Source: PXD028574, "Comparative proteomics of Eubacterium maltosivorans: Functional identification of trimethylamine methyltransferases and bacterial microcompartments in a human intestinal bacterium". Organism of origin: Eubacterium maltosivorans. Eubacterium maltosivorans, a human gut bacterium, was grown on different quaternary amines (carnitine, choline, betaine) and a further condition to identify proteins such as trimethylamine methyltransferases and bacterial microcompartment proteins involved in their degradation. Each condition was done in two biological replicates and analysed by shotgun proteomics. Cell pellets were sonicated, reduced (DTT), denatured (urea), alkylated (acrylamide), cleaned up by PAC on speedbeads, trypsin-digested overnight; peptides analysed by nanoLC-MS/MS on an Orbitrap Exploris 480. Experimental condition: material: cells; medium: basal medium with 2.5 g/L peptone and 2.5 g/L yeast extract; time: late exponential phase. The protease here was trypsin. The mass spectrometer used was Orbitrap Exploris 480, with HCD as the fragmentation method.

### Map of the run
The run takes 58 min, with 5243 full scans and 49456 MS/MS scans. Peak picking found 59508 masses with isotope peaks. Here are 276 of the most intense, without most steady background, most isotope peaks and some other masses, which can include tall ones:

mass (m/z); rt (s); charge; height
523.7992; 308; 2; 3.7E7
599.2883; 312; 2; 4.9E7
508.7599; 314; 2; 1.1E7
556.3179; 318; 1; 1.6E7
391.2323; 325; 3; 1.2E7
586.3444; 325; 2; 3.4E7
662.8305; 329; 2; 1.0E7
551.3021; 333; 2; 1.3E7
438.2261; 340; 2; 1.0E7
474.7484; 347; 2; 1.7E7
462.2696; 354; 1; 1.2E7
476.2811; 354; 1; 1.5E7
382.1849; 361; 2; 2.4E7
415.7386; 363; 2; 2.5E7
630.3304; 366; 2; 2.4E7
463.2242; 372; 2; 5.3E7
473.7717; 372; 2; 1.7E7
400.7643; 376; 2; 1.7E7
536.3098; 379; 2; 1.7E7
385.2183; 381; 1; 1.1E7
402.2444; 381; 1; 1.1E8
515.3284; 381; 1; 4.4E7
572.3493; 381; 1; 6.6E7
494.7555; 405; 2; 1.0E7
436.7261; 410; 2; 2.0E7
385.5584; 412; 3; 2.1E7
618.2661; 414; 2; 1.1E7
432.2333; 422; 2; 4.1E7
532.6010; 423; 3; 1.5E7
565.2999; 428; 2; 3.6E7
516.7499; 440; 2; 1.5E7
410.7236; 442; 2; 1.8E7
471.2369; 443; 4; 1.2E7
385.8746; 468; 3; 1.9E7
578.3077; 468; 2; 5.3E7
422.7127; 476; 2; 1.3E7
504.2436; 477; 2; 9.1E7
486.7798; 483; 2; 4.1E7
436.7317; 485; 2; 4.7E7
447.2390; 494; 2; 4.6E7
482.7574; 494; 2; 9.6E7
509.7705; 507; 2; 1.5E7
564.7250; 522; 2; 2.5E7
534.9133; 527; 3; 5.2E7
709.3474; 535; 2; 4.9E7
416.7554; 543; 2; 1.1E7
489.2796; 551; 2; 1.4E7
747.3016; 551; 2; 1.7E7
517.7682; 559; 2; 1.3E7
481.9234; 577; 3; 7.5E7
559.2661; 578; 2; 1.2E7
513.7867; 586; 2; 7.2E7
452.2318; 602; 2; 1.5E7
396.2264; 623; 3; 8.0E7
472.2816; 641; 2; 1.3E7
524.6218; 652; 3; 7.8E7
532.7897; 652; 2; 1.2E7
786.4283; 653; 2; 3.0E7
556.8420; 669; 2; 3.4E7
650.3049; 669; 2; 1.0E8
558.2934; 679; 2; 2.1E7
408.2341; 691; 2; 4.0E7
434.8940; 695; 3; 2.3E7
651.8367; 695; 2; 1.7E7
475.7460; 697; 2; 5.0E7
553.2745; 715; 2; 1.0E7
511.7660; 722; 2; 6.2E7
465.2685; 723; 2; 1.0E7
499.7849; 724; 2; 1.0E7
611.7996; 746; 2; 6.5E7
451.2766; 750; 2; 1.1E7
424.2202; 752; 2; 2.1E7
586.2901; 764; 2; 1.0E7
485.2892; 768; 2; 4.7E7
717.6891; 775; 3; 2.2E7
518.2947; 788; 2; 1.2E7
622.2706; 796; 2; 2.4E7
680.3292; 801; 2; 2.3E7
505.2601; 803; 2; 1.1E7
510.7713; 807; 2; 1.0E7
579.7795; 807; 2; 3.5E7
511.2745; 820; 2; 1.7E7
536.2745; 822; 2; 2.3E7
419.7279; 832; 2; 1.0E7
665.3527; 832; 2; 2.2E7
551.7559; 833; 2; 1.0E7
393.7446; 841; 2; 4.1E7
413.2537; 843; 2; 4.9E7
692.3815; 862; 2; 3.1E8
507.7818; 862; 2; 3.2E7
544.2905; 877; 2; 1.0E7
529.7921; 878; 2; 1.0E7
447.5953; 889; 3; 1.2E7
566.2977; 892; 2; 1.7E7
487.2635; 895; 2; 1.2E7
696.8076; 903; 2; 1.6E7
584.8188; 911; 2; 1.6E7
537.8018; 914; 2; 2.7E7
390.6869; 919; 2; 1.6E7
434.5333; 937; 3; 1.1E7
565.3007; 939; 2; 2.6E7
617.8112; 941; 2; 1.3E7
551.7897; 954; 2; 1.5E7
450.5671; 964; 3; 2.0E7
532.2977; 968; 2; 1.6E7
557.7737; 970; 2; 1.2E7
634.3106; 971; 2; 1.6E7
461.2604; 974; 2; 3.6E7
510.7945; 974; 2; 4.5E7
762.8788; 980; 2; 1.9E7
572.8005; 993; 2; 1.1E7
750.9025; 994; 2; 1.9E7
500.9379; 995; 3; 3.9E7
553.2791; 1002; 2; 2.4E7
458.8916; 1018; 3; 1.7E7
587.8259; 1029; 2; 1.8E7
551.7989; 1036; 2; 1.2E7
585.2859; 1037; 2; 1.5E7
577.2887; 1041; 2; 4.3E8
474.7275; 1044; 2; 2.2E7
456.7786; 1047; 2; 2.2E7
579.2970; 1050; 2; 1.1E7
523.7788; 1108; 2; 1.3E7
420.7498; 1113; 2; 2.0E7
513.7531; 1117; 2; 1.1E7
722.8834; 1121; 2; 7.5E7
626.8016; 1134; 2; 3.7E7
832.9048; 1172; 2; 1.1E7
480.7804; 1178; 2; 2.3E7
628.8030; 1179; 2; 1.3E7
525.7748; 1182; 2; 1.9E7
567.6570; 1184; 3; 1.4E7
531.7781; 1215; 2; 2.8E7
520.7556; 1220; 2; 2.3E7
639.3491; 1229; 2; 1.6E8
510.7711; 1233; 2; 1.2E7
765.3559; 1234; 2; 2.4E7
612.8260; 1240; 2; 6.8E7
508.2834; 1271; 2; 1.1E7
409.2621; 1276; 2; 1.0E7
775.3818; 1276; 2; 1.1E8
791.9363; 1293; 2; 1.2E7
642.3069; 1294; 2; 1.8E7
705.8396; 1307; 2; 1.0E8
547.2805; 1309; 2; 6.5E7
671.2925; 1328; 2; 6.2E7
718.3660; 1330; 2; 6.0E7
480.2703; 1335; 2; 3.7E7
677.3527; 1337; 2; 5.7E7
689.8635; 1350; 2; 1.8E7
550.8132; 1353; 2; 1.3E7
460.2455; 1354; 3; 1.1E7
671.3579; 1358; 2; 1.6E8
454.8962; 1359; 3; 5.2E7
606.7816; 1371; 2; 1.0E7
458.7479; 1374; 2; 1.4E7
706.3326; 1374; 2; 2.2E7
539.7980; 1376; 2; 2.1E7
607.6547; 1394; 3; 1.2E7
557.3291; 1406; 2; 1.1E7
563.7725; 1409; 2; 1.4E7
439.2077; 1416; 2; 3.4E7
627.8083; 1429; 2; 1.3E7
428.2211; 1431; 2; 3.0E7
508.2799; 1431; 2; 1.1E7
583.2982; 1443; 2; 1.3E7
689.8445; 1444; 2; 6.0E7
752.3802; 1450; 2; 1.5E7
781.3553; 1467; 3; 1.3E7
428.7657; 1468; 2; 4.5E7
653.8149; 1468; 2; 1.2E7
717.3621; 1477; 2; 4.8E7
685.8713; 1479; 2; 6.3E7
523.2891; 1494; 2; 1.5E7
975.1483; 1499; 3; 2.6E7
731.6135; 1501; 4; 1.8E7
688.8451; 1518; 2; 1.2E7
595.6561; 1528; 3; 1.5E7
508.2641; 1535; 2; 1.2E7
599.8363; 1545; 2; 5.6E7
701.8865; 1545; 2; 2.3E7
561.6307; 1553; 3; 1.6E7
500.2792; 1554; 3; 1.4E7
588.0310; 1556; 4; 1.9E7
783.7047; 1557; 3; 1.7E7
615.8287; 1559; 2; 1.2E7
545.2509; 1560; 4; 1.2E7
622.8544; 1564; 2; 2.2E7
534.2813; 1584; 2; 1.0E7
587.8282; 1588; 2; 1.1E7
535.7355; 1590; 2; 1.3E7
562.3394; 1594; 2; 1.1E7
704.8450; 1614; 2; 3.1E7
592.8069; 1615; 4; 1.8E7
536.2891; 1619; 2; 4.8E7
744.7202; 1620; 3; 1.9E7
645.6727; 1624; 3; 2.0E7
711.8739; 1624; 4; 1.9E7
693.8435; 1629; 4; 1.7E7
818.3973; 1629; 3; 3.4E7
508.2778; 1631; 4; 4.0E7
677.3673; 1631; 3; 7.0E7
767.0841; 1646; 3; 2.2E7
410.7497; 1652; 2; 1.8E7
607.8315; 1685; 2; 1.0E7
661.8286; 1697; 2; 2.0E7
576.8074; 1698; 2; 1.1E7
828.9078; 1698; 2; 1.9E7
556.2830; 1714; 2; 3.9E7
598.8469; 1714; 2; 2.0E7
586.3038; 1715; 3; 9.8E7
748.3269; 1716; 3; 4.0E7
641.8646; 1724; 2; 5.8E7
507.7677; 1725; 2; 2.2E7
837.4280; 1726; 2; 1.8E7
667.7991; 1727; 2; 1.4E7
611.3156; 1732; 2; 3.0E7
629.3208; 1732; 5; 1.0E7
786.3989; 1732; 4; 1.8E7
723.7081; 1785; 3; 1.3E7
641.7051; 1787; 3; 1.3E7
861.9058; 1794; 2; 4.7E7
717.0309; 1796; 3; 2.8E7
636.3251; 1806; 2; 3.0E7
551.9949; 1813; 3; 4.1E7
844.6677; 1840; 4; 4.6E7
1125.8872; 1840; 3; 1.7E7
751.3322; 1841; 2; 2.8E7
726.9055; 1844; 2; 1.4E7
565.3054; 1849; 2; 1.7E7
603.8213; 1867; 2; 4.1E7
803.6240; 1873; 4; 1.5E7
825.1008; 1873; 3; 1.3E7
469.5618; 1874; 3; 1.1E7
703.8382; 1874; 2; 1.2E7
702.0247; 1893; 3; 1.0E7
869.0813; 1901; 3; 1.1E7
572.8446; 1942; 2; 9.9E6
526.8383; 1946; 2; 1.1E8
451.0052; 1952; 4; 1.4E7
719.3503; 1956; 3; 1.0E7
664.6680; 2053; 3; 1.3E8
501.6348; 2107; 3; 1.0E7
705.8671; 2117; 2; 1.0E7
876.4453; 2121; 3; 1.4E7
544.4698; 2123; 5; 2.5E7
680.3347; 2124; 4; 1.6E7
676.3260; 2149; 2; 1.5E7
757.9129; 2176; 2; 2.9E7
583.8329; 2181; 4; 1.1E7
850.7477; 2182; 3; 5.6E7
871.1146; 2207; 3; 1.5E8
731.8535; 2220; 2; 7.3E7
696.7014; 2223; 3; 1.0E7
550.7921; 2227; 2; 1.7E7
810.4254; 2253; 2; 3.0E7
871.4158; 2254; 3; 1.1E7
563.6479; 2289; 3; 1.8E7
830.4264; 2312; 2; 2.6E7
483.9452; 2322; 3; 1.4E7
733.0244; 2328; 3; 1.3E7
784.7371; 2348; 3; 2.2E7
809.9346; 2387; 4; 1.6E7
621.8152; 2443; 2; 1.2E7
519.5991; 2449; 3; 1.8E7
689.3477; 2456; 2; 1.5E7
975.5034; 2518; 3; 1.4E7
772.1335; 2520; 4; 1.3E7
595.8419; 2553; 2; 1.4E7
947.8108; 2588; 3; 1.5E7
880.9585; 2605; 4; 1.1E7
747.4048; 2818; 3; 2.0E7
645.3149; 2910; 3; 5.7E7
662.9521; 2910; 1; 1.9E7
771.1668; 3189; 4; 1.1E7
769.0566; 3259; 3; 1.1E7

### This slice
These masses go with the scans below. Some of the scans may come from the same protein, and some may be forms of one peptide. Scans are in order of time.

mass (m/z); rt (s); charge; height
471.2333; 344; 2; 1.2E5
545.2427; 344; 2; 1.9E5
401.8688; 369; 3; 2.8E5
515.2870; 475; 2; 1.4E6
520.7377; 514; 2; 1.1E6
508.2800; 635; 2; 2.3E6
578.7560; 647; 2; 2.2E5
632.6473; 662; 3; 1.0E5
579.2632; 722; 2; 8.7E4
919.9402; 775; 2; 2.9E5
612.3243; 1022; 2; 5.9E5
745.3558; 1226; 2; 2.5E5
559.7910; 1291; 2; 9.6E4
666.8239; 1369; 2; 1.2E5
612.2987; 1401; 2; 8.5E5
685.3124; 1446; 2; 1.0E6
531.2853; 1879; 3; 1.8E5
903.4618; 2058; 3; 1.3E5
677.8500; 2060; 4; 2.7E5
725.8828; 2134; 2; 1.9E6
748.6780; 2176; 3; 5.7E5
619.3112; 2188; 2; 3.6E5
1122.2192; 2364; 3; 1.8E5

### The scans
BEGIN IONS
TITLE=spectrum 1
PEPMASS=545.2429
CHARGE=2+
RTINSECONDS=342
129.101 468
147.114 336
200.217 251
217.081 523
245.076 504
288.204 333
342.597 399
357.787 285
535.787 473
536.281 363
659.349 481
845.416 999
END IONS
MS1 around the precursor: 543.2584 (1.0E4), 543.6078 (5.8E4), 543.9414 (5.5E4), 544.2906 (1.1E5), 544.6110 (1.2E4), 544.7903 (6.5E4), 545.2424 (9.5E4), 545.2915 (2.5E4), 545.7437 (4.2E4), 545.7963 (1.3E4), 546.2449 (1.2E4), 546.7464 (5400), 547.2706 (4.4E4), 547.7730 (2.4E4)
Proposed peptide: DEGENQEIR (moderate)
Source protein: Histidinol dehydrogenase (hisD, A0A4P9C8V8), if the peptide is right
Annotated peaks:
y2	288.204
y5	659.349
y7	845.416
b2	245.076
a2	217.081

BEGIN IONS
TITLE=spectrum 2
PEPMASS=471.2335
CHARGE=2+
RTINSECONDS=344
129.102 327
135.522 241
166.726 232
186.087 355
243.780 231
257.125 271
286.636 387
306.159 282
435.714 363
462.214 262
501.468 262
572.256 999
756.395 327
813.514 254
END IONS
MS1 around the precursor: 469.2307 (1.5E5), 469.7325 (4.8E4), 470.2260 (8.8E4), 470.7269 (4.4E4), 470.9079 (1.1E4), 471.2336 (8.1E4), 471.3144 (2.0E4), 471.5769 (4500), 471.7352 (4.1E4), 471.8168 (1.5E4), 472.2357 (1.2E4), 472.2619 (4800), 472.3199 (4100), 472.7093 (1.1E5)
Proposed peptide: ANALHEMR (very high)
Source protein: DNA repair protein RecN (recN, A0A4P9CD18)
Annotated peaks:
y2	306.159
y4	572.256
y4^2	286.636
y6	756.395
y7^2	435.714
b2	186.087
b3	257.125

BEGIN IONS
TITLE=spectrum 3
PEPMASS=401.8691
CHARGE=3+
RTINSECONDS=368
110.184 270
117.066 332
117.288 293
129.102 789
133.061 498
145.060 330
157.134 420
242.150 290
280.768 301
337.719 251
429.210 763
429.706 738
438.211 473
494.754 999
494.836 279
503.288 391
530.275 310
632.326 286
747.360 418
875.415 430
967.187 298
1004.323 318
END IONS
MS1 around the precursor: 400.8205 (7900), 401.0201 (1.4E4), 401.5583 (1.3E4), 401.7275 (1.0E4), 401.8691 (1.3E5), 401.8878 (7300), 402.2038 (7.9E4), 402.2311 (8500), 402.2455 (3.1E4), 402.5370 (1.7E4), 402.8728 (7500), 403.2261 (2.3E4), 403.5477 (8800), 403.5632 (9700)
Proposed peptide: GSALQDEAKER (very high)
Source protein: Radical SAM protein (CPZ25_007515, A0A4P9C6Y1)
Annotated peaks:
y4	503.288
y5	632.326
y6	747.360
y7	875.415
y7^2	438.211
y8^2	494.754
y9^2	530.275
b2	145.060
y7-H2O^2	429.210
a2	117.066
int LQ	242.150

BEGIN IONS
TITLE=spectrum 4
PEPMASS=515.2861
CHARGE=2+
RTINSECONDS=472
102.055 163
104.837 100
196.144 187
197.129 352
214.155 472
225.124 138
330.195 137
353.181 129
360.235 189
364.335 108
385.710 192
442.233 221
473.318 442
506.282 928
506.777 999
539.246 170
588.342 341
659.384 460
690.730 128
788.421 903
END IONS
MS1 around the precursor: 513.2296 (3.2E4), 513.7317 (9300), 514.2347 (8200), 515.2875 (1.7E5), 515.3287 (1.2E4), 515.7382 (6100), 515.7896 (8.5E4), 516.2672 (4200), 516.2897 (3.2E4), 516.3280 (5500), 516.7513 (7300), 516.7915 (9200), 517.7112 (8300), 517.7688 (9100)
Proposed peptide: QIEADLGRK (very high)
Source protein: Histidinol dehydrogenase (hisD, A0A4P9C8V8)
Annotated peaks:
y3	360.235
y4	473.318
y5	588.342
y6	659.384
y6^2	330.195
y7	788.421
b4	442.233
y7-H2O^2	385.710
b2-NH3	225.124
b3-H2O	353.181
b5-H2O	539.246
a2	214.155
precursor-H2O^2	506.282
precursor-NH3^2	506.777
imm. E	102.055

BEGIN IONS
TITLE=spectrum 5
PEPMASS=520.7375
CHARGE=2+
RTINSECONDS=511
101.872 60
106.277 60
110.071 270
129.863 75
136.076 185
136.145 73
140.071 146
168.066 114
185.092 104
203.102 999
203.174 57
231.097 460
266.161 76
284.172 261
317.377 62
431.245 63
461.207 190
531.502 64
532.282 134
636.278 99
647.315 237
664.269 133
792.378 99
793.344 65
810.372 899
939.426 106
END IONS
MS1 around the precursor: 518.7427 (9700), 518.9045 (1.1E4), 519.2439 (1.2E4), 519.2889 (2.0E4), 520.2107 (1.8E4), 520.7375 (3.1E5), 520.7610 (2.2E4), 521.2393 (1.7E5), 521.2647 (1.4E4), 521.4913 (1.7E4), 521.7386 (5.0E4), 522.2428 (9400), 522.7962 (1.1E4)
Proposed peptide: TEYDTFHK (very high)
Source protein: Uncharacterized protein (CPZ25_008680, A0A4P9C9P0)
Annotated peaks:
y2	284.172
y3	431.245
y4	532.282
y5	647.315
y6	810.372
y7	939.426
b2	231.097
y2-H2O	266.161
y6-H2O	792.378
y6-NH3	793.344
y7-H2O^2	461.207
a2	203.102
imm. H	110.071
imm. Y	136.076

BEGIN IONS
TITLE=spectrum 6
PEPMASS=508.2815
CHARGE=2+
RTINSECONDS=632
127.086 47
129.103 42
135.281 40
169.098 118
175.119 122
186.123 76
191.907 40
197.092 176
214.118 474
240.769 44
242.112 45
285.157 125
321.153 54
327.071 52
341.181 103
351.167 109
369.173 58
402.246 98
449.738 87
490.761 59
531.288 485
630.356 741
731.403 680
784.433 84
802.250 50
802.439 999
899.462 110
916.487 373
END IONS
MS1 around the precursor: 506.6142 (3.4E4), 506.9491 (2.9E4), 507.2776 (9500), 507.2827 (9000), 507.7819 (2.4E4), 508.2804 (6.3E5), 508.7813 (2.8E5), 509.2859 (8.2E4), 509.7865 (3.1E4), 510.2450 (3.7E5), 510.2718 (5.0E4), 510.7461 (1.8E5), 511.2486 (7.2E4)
Proposed peptide: VNATVENIR (very high)
Source protein: Uncharacterized protein (CPZ25_008680, A0A4P9C9P0)
Annotated peaks:
y1	175.119
y3	402.246
y4	531.288
y5	630.356
y6	731.403
y7	802.439
y8	916.487
b2	214.118
b3	285.157
y7-H2O	784.433
y8-NH3	899.462
y8-H2O^2	449.738
b2-NH3	197.092
b4-NH3	369.173
a2	186.123

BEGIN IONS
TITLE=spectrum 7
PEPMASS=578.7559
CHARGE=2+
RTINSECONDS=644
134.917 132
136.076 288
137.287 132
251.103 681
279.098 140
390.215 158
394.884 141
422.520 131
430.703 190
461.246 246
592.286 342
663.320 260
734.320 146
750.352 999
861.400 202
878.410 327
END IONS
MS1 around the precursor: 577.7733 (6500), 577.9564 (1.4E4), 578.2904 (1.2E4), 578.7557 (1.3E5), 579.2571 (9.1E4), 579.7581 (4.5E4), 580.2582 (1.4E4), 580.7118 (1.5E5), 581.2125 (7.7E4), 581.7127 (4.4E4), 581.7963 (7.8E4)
Proposed peptide: DYQSAMANTR (very high)
Source protein: Prephenate dehydratase (CPZ25_015350, A0A4P9CCP3)
Annotated peaks:
y3	390.215
y4	461.246
y5	592.286
y6	663.320
y7	750.352
y8	878.410
b2	279.098
y8-NH3	861.400
y8-H2O^2	430.703
a2	251.103
imm. Y	136.076

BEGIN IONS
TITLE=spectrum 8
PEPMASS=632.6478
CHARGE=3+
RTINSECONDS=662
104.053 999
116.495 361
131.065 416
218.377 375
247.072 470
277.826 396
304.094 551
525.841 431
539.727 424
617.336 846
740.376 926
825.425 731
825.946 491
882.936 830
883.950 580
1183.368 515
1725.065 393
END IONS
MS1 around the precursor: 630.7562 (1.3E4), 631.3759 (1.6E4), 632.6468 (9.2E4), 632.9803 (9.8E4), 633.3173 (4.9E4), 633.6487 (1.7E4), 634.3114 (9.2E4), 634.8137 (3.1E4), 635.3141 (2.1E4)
Proposed peptide: MDGITNQKEYVEKNAR (high)
Source protein: Uncharacterized protein (CPZ25_008680, A0A4P9C9P0)
Annotated peaks:
y5	617.336
y12^2	740.376
y14^2	825.425
y15^2	882.936
b2	247.072
b3	304.094
imm. M	104.053

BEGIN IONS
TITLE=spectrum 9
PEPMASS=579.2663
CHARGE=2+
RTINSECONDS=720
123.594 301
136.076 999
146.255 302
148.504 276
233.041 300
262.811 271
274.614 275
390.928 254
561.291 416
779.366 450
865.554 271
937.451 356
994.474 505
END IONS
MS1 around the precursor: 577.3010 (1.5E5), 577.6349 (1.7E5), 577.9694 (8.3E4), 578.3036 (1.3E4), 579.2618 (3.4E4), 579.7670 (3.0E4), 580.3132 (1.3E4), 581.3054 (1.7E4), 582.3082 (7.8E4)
Proposed peptide: YGGTSMGTIDR (high)
Source protein: Aspartokinase (CPZ25_020400, A0A4V1GMK1)
Annotated peaks:
y5	561.291
y7	779.366
y9	937.451
y10	994.474
imm. Y	136.076

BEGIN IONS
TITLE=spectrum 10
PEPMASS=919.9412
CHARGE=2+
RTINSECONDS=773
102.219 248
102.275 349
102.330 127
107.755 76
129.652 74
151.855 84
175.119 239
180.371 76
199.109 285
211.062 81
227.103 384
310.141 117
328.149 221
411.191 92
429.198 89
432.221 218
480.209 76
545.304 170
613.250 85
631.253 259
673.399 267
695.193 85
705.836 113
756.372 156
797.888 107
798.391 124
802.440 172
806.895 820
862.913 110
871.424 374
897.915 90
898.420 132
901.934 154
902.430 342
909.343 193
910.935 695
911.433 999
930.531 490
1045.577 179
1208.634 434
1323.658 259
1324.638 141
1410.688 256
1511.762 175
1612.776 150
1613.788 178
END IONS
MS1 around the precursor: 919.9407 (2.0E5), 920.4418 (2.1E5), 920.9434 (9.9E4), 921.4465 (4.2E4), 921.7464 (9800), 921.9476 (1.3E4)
Proposed peptide: no confident match

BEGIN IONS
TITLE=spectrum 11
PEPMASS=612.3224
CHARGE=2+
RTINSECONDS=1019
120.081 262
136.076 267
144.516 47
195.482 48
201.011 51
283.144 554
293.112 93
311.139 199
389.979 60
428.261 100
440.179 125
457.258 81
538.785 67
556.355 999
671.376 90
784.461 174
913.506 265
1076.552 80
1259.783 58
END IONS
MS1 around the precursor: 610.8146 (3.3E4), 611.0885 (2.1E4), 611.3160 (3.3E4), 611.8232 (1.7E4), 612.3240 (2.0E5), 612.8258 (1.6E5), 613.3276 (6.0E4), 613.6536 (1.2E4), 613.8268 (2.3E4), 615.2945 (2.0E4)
Proposed peptide: FYELDPGVRK (very high)
Source protein: Radical SAM protein (CPZ25_007515, A0A4P9C6Y1)
Annotated peaks:
y5	556.355
y6	671.376
y7	784.461
y8	913.506
y8^2	457.258
y9	1076.552
y9^2	538.785
b2	311.139
b3	440.179
a2	283.144
int YE	293.112
imm. F	120.081
imm. Y	136.076

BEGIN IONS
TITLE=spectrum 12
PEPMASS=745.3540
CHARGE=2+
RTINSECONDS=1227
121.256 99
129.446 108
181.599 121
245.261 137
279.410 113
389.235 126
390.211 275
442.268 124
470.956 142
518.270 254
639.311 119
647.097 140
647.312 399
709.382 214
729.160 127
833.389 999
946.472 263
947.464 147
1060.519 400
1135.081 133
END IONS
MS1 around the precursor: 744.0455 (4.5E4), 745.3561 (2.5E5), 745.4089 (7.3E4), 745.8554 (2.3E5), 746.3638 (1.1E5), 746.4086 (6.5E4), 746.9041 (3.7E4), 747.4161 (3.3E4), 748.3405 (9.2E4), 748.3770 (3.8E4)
Proposed peptide: ETAQNLWEQSQR (very high)
Source protein: Radical SAM protein (CPZ25_007515, A0A4P9C6Y1)
Annotated peaks:
y3	390.211
y4	518.270
y5	647.312
y6	833.389
y7	946.472
y8	1060.519
b6-H2O	639.311

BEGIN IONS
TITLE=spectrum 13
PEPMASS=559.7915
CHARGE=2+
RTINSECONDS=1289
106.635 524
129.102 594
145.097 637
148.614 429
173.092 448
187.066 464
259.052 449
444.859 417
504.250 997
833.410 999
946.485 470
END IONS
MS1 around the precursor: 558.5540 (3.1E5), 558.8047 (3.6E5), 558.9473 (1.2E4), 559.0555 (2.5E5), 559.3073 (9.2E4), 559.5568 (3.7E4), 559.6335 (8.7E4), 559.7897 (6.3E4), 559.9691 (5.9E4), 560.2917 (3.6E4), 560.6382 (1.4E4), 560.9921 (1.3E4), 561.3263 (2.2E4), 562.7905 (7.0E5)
Proposed peptide: TAISELPEMK (high)
Source protein: Sirohydrochlorin cobaltochelatase (CPZ25_016805, A0A4P9CBL3)
Annotated peaks:
y4	504.250
y7	833.410
y8	946.485
b2	173.092
y1-H2O	129.102
a2	145.097

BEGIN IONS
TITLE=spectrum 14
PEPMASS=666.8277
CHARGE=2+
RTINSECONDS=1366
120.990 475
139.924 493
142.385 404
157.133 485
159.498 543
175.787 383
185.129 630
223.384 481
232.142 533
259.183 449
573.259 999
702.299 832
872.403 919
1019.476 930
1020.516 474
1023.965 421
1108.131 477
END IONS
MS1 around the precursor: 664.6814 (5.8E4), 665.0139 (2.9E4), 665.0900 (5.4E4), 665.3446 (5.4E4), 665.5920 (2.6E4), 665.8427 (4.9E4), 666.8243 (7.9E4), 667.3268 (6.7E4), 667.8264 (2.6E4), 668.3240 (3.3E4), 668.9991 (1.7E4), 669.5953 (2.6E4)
Proposed peptide: LAEFGIEPEDGR (very high)
Source protein: DNA repair protein RecN (recN, A0A4P9CD18)
Annotated peaks:
y2	232.142
y5	573.259
y6	702.299
y8	872.403
y9	1019.476
b2	185.129
a2	157.133

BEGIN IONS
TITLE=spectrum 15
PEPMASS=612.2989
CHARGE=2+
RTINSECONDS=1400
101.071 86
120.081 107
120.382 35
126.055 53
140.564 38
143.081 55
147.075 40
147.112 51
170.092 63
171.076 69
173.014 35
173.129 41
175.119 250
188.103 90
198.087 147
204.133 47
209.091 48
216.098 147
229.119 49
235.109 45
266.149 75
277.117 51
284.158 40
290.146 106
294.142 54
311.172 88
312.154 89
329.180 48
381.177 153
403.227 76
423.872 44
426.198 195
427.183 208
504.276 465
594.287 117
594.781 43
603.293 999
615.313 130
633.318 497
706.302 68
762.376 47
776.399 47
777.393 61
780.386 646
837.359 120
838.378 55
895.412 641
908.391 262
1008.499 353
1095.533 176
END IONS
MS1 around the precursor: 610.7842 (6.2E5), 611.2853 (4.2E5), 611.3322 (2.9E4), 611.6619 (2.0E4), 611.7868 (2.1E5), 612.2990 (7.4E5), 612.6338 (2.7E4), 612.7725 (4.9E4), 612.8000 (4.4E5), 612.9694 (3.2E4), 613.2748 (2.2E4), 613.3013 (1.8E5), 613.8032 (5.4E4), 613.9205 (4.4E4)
Proposed peptide: QSLDFETIDR (very high)
Source protein: Radical SAM protein (CPZ25_007515, A0A4P9C6Y1)
Annotated peaks:
y1	175.119
y2	290.146
y3	403.227
y4	504.276
y5	633.318
y6	780.386
y7	895.412
y8	1008.499
y9	1095.533
b2	216.098
b3	329.180
y5-H2O	615.313
y6-H2O	762.376
b2-H2O	198.087
b3-H2O	311.172
b3-NH3	312.154
b4-H2O	426.198
b4-NH3	427.183
a1	101.071
a2	188.103
precursor-H2O^2	603.293
int LD	229.119
int FE	277.117
imm. F	120.081

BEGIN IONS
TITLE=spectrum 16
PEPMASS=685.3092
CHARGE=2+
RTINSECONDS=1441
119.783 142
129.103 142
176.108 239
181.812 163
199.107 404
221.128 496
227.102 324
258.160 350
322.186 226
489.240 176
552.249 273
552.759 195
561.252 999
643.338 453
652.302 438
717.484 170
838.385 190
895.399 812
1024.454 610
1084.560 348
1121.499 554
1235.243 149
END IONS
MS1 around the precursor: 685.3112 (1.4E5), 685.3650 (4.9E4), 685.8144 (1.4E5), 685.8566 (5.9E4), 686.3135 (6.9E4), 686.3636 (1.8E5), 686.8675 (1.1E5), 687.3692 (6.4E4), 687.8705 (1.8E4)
Proposed peptide: FTPEGWYEGQR (very high)
Source protein: Radical SAM protein (CPZ25_007515, A0A4P9C6Y1)
Annotated peaks:
y4	489.240
y5	652.302
y6	838.385
y7	895.399
y8	1024.454
y9	1121.499
y9^2	561.252
y9-H2O^2	552.249
a2	221.128
int TP	199.107
int PE	227.102

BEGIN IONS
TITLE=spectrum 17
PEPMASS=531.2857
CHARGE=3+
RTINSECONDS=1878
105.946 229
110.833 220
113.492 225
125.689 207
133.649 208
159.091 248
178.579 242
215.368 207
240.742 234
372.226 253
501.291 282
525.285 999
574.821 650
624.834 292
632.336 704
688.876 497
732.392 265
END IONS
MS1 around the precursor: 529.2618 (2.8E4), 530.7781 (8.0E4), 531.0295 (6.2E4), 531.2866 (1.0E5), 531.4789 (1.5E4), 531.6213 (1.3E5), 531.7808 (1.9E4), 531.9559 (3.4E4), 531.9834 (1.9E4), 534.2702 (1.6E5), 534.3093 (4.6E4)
Proposed peptide: QSLDFETIDRIVR (high)
Source protein: Radical SAM protein (CPZ25_007515, A0A4P9C6Y1)
Annotated peaks:
y8^2	501.291
y9^2	574.821
y10^2	632.336
y11^2	688.876
y12^2	732.392
precursor-H2O^3	525.285

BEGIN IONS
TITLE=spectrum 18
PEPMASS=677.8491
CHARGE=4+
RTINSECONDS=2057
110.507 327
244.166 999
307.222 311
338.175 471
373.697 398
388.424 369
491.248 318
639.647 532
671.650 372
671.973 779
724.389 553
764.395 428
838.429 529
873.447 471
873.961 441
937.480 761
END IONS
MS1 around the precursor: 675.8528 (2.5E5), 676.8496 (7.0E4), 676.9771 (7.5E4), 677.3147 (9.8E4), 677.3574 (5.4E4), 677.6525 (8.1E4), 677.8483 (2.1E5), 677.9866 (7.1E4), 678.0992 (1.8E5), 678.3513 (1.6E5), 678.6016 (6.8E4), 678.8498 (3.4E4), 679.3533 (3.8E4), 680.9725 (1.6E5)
Proposed peptide: NKTFTTAAGAALDYLEKDPETNIPK (low)
Source protein: Radical SAM protein (CPZ25_007515, A0A4P9C6Y1), if the peptide is right
Annotated peaks:
y2	244.166
y15^2	873.447
y17^2	937.480
b7	764.395
b6-H2O^2	338.175
b7-H2O^2	373.697

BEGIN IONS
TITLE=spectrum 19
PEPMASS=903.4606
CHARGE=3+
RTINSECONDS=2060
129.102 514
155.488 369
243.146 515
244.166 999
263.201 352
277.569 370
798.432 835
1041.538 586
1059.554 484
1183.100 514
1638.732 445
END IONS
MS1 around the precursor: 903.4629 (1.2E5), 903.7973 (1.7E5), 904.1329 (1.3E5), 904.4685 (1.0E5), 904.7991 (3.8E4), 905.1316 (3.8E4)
Proposed peptide: NKTFTTAAGAALDYLEKDPETNIPK (low)
Source protein: Radical SAM protein (CPZ25_007515, A0A4P9C6Y1), if the peptide is right
Annotated peaks:
y2	244.166
y7	798.432
y22^2	1183.100
b2	243.146
y1-H2O	129.102

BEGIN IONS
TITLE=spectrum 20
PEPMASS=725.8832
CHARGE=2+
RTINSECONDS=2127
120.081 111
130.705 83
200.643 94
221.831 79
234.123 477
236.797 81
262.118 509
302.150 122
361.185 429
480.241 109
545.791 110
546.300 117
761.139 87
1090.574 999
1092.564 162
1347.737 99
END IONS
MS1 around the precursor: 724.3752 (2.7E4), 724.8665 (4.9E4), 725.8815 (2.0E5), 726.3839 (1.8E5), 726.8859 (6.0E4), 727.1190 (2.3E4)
Proposed peptide: NFVPAISLEGFEK (high)
Source protein: Radical SAM protein (CPZ25_007515, A0A4P9C6Y1)
Annotated peaks:
y4	480.241
y10	1090.574
y10^2	545.791
b2	262.118
b3	361.185
a2	234.123
imm. F	120.081

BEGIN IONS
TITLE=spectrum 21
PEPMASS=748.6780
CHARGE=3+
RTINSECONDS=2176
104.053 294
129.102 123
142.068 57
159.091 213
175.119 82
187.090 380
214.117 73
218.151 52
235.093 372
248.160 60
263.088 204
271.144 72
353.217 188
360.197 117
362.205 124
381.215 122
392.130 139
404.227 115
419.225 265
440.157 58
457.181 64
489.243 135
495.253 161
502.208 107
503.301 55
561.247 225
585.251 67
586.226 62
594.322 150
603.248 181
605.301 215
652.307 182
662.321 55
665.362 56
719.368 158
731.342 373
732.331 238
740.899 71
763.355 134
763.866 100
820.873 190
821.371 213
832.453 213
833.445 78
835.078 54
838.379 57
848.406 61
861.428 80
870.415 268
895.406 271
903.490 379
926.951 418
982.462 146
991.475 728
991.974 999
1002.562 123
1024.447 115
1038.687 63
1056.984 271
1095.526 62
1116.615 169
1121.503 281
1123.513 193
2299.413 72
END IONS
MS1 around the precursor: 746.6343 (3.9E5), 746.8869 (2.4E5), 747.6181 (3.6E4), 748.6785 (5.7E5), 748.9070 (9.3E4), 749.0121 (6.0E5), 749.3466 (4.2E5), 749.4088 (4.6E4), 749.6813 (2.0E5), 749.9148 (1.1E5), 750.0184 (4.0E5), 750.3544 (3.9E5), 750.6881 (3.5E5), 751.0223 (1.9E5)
Compared with scan 16, the neutral mass is about 874.41 Da heavier. Recurring here: scan 16's y4, y5, y6, y7, y8, y9 and y9^2.
Proposed peptide: MMELVDRFTPEGWYEGQR (very high)
Source protein: Radical SAM protein (CPZ25_007515, A0A4P9C6Y1)
Annotated peaks:
y1	175.119
y3	360.197
y4	489.243
y5	652.307
y6	838.379
y7	895.406
y8	1024.447
y9	1121.503
y9^2	561.247
y12^2	763.355
y13^2	820.873
y14^2	870.415
y15^2	926.951
y16^2	991.475
y17^2	1056.984
b2	263.088
b3	392.130
b9	1123.513
y6-NH3	821.371
y16-H2O^2	982.462
a2	235.093
a9	1095.526
imm. M	104.053
imm. W	159.091
y16^2+i	991.974

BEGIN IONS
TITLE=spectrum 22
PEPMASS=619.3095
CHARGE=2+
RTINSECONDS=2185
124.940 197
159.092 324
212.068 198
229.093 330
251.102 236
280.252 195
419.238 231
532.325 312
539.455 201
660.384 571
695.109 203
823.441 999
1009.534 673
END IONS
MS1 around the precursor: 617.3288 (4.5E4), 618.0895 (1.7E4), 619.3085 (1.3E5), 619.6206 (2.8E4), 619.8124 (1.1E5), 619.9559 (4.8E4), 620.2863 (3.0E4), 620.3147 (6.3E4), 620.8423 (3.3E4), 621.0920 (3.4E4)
Proposed peptide: NNWYQLIMR (very high)
Source protein: Radical SAM protein (CPZ25_007515, A0A4P9C6Y1)
Annotated peaks:
y3	419.238
y4	532.325
y5	660.384
y6	823.441
y7	1009.534
b2	229.093
b2-NH3	212.068
imm. W	159.092

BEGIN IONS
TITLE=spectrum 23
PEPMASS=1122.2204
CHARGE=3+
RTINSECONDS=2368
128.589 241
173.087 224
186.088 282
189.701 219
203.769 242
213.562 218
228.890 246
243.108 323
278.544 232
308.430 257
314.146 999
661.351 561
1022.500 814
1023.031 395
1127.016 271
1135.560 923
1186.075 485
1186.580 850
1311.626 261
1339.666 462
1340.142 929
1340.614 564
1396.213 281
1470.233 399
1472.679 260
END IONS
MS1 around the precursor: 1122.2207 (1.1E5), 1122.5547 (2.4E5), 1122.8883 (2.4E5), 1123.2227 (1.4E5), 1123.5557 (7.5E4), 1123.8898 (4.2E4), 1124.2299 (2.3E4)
Proposed peptide: NAGAIFLGSYTPEPLGDYFAGPNHTLPTSGTAK (high)
Source protein: Histidinol dehydrogenase (hisD, A0A4P9C8V8)
Annotated peaks:
y7	661.351
y20^2	1022.500
y22^2	1135.560
y23^2	1186.075
y26^2	1339.666
b2	186.088
b3	243.108
b4	314.146
y23^2+i	1186.580

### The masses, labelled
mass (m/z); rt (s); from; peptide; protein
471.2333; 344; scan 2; ANALHEMR; recN
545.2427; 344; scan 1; DEGENQEIR (uncertain); hisD, if the peptide is right
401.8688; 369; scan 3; GSALQDEAKER; Radical SAM protein (A0A4P9C6Y1)
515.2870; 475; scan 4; QIEADLGRK; hisD
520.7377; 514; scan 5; TEYDTFHK; Uncharacterized protein (A0A4P9C9P0)
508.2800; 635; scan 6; VNATVENIR; Uncharacterized protein (A0A4P9C9P0)
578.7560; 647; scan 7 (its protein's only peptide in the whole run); DYQSAMANTR; Prephenate dehydratase (A0A4P9CCP3) (rests on one peptide)
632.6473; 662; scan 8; MDGITNQKEYVEKNAR; Uncharacterized protein (A0A4P9C9P0)
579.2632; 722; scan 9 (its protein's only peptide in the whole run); YGGTSMGTIDR; Aspartokinase (A0A4V1GMK1) (rests on one peptide)
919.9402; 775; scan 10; unassigned; -
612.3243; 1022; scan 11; FYELDPGVRK; Radical SAM protein (A0A4P9C6Y1)
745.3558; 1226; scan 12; ETAQNLWEQSQR; Radical SAM protein (A0A4P9C6Y1)
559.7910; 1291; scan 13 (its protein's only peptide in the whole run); TAISELPEMK; Sirohydrochlorin cobaltochelatase (A0A4P9CBL3) (rests on one peptide)
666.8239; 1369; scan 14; LAEFGIEPEDGR; recN
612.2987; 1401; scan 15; QSLDFETIDR; Radical SAM protein (A0A4P9C6Y1)
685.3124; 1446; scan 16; FTPEGWYEGQR; Radical SAM protein (A0A4P9C6Y1)
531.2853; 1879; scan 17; QSLDFETIDRIVR; Radical SAM protein (A0A4P9C6Y1)
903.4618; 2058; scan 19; NKTFTTAAGAALDYLEKDPETNIPK (uncertain); Radical SAM protein (A0A4P9C6Y1), if the peptide is right
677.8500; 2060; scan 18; NKTFTTAAGAALDYLEKDPETNIPK (uncertain); Radical SAM protein (A0A4P9C6Y1), if the peptide is right
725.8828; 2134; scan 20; NFVPAISLEGFEK; Radical SAM protein (A0A4P9C6Y1)
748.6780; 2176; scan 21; MMELVDRFTPEGWYEGQR; Radical SAM protein (A0A4P9C6Y1)
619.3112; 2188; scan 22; NNWYQLIMR; Radical SAM protein (A0A4P9C6Y1)
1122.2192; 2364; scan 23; NAGAIFLGSYTPEPLGDYFAGPNHTLPTSGTAK; hisD

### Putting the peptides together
- Scans 2 and 14: 2 peptides of DNA repair protein RecN (recN, A0A4P9CD18). These scans cover residues 80-91 and 367-374 of its 567 residues.
- Scans 3, 11, 12, 15, 16, 17, 20, 21 and 22: 9 peptides of Radical SAM protein (CPZ25_007515, A0A4P9C6Y1). These scans cover residues 34-51, 62-80, 94-104, 137-149, 207-219 and 437-448 of its 454 residues. Scans 18 and 19 may belong here too.
- Scans 4 and 23: 2 peptides of Histidinol dehydrogenase (hisD, A0A4P9C8V8). These scans cover residues 284-292 and 342-374 of its 428 residues. Scan 1 may belong here too.
- Scans 5, 6 and 8: 3 peptides of Uncharacterized protein (CPZ25_008680, A0A4P9C9P0). These scans cover residues 1-16, 51-58 and 87-95 of its 116 residues.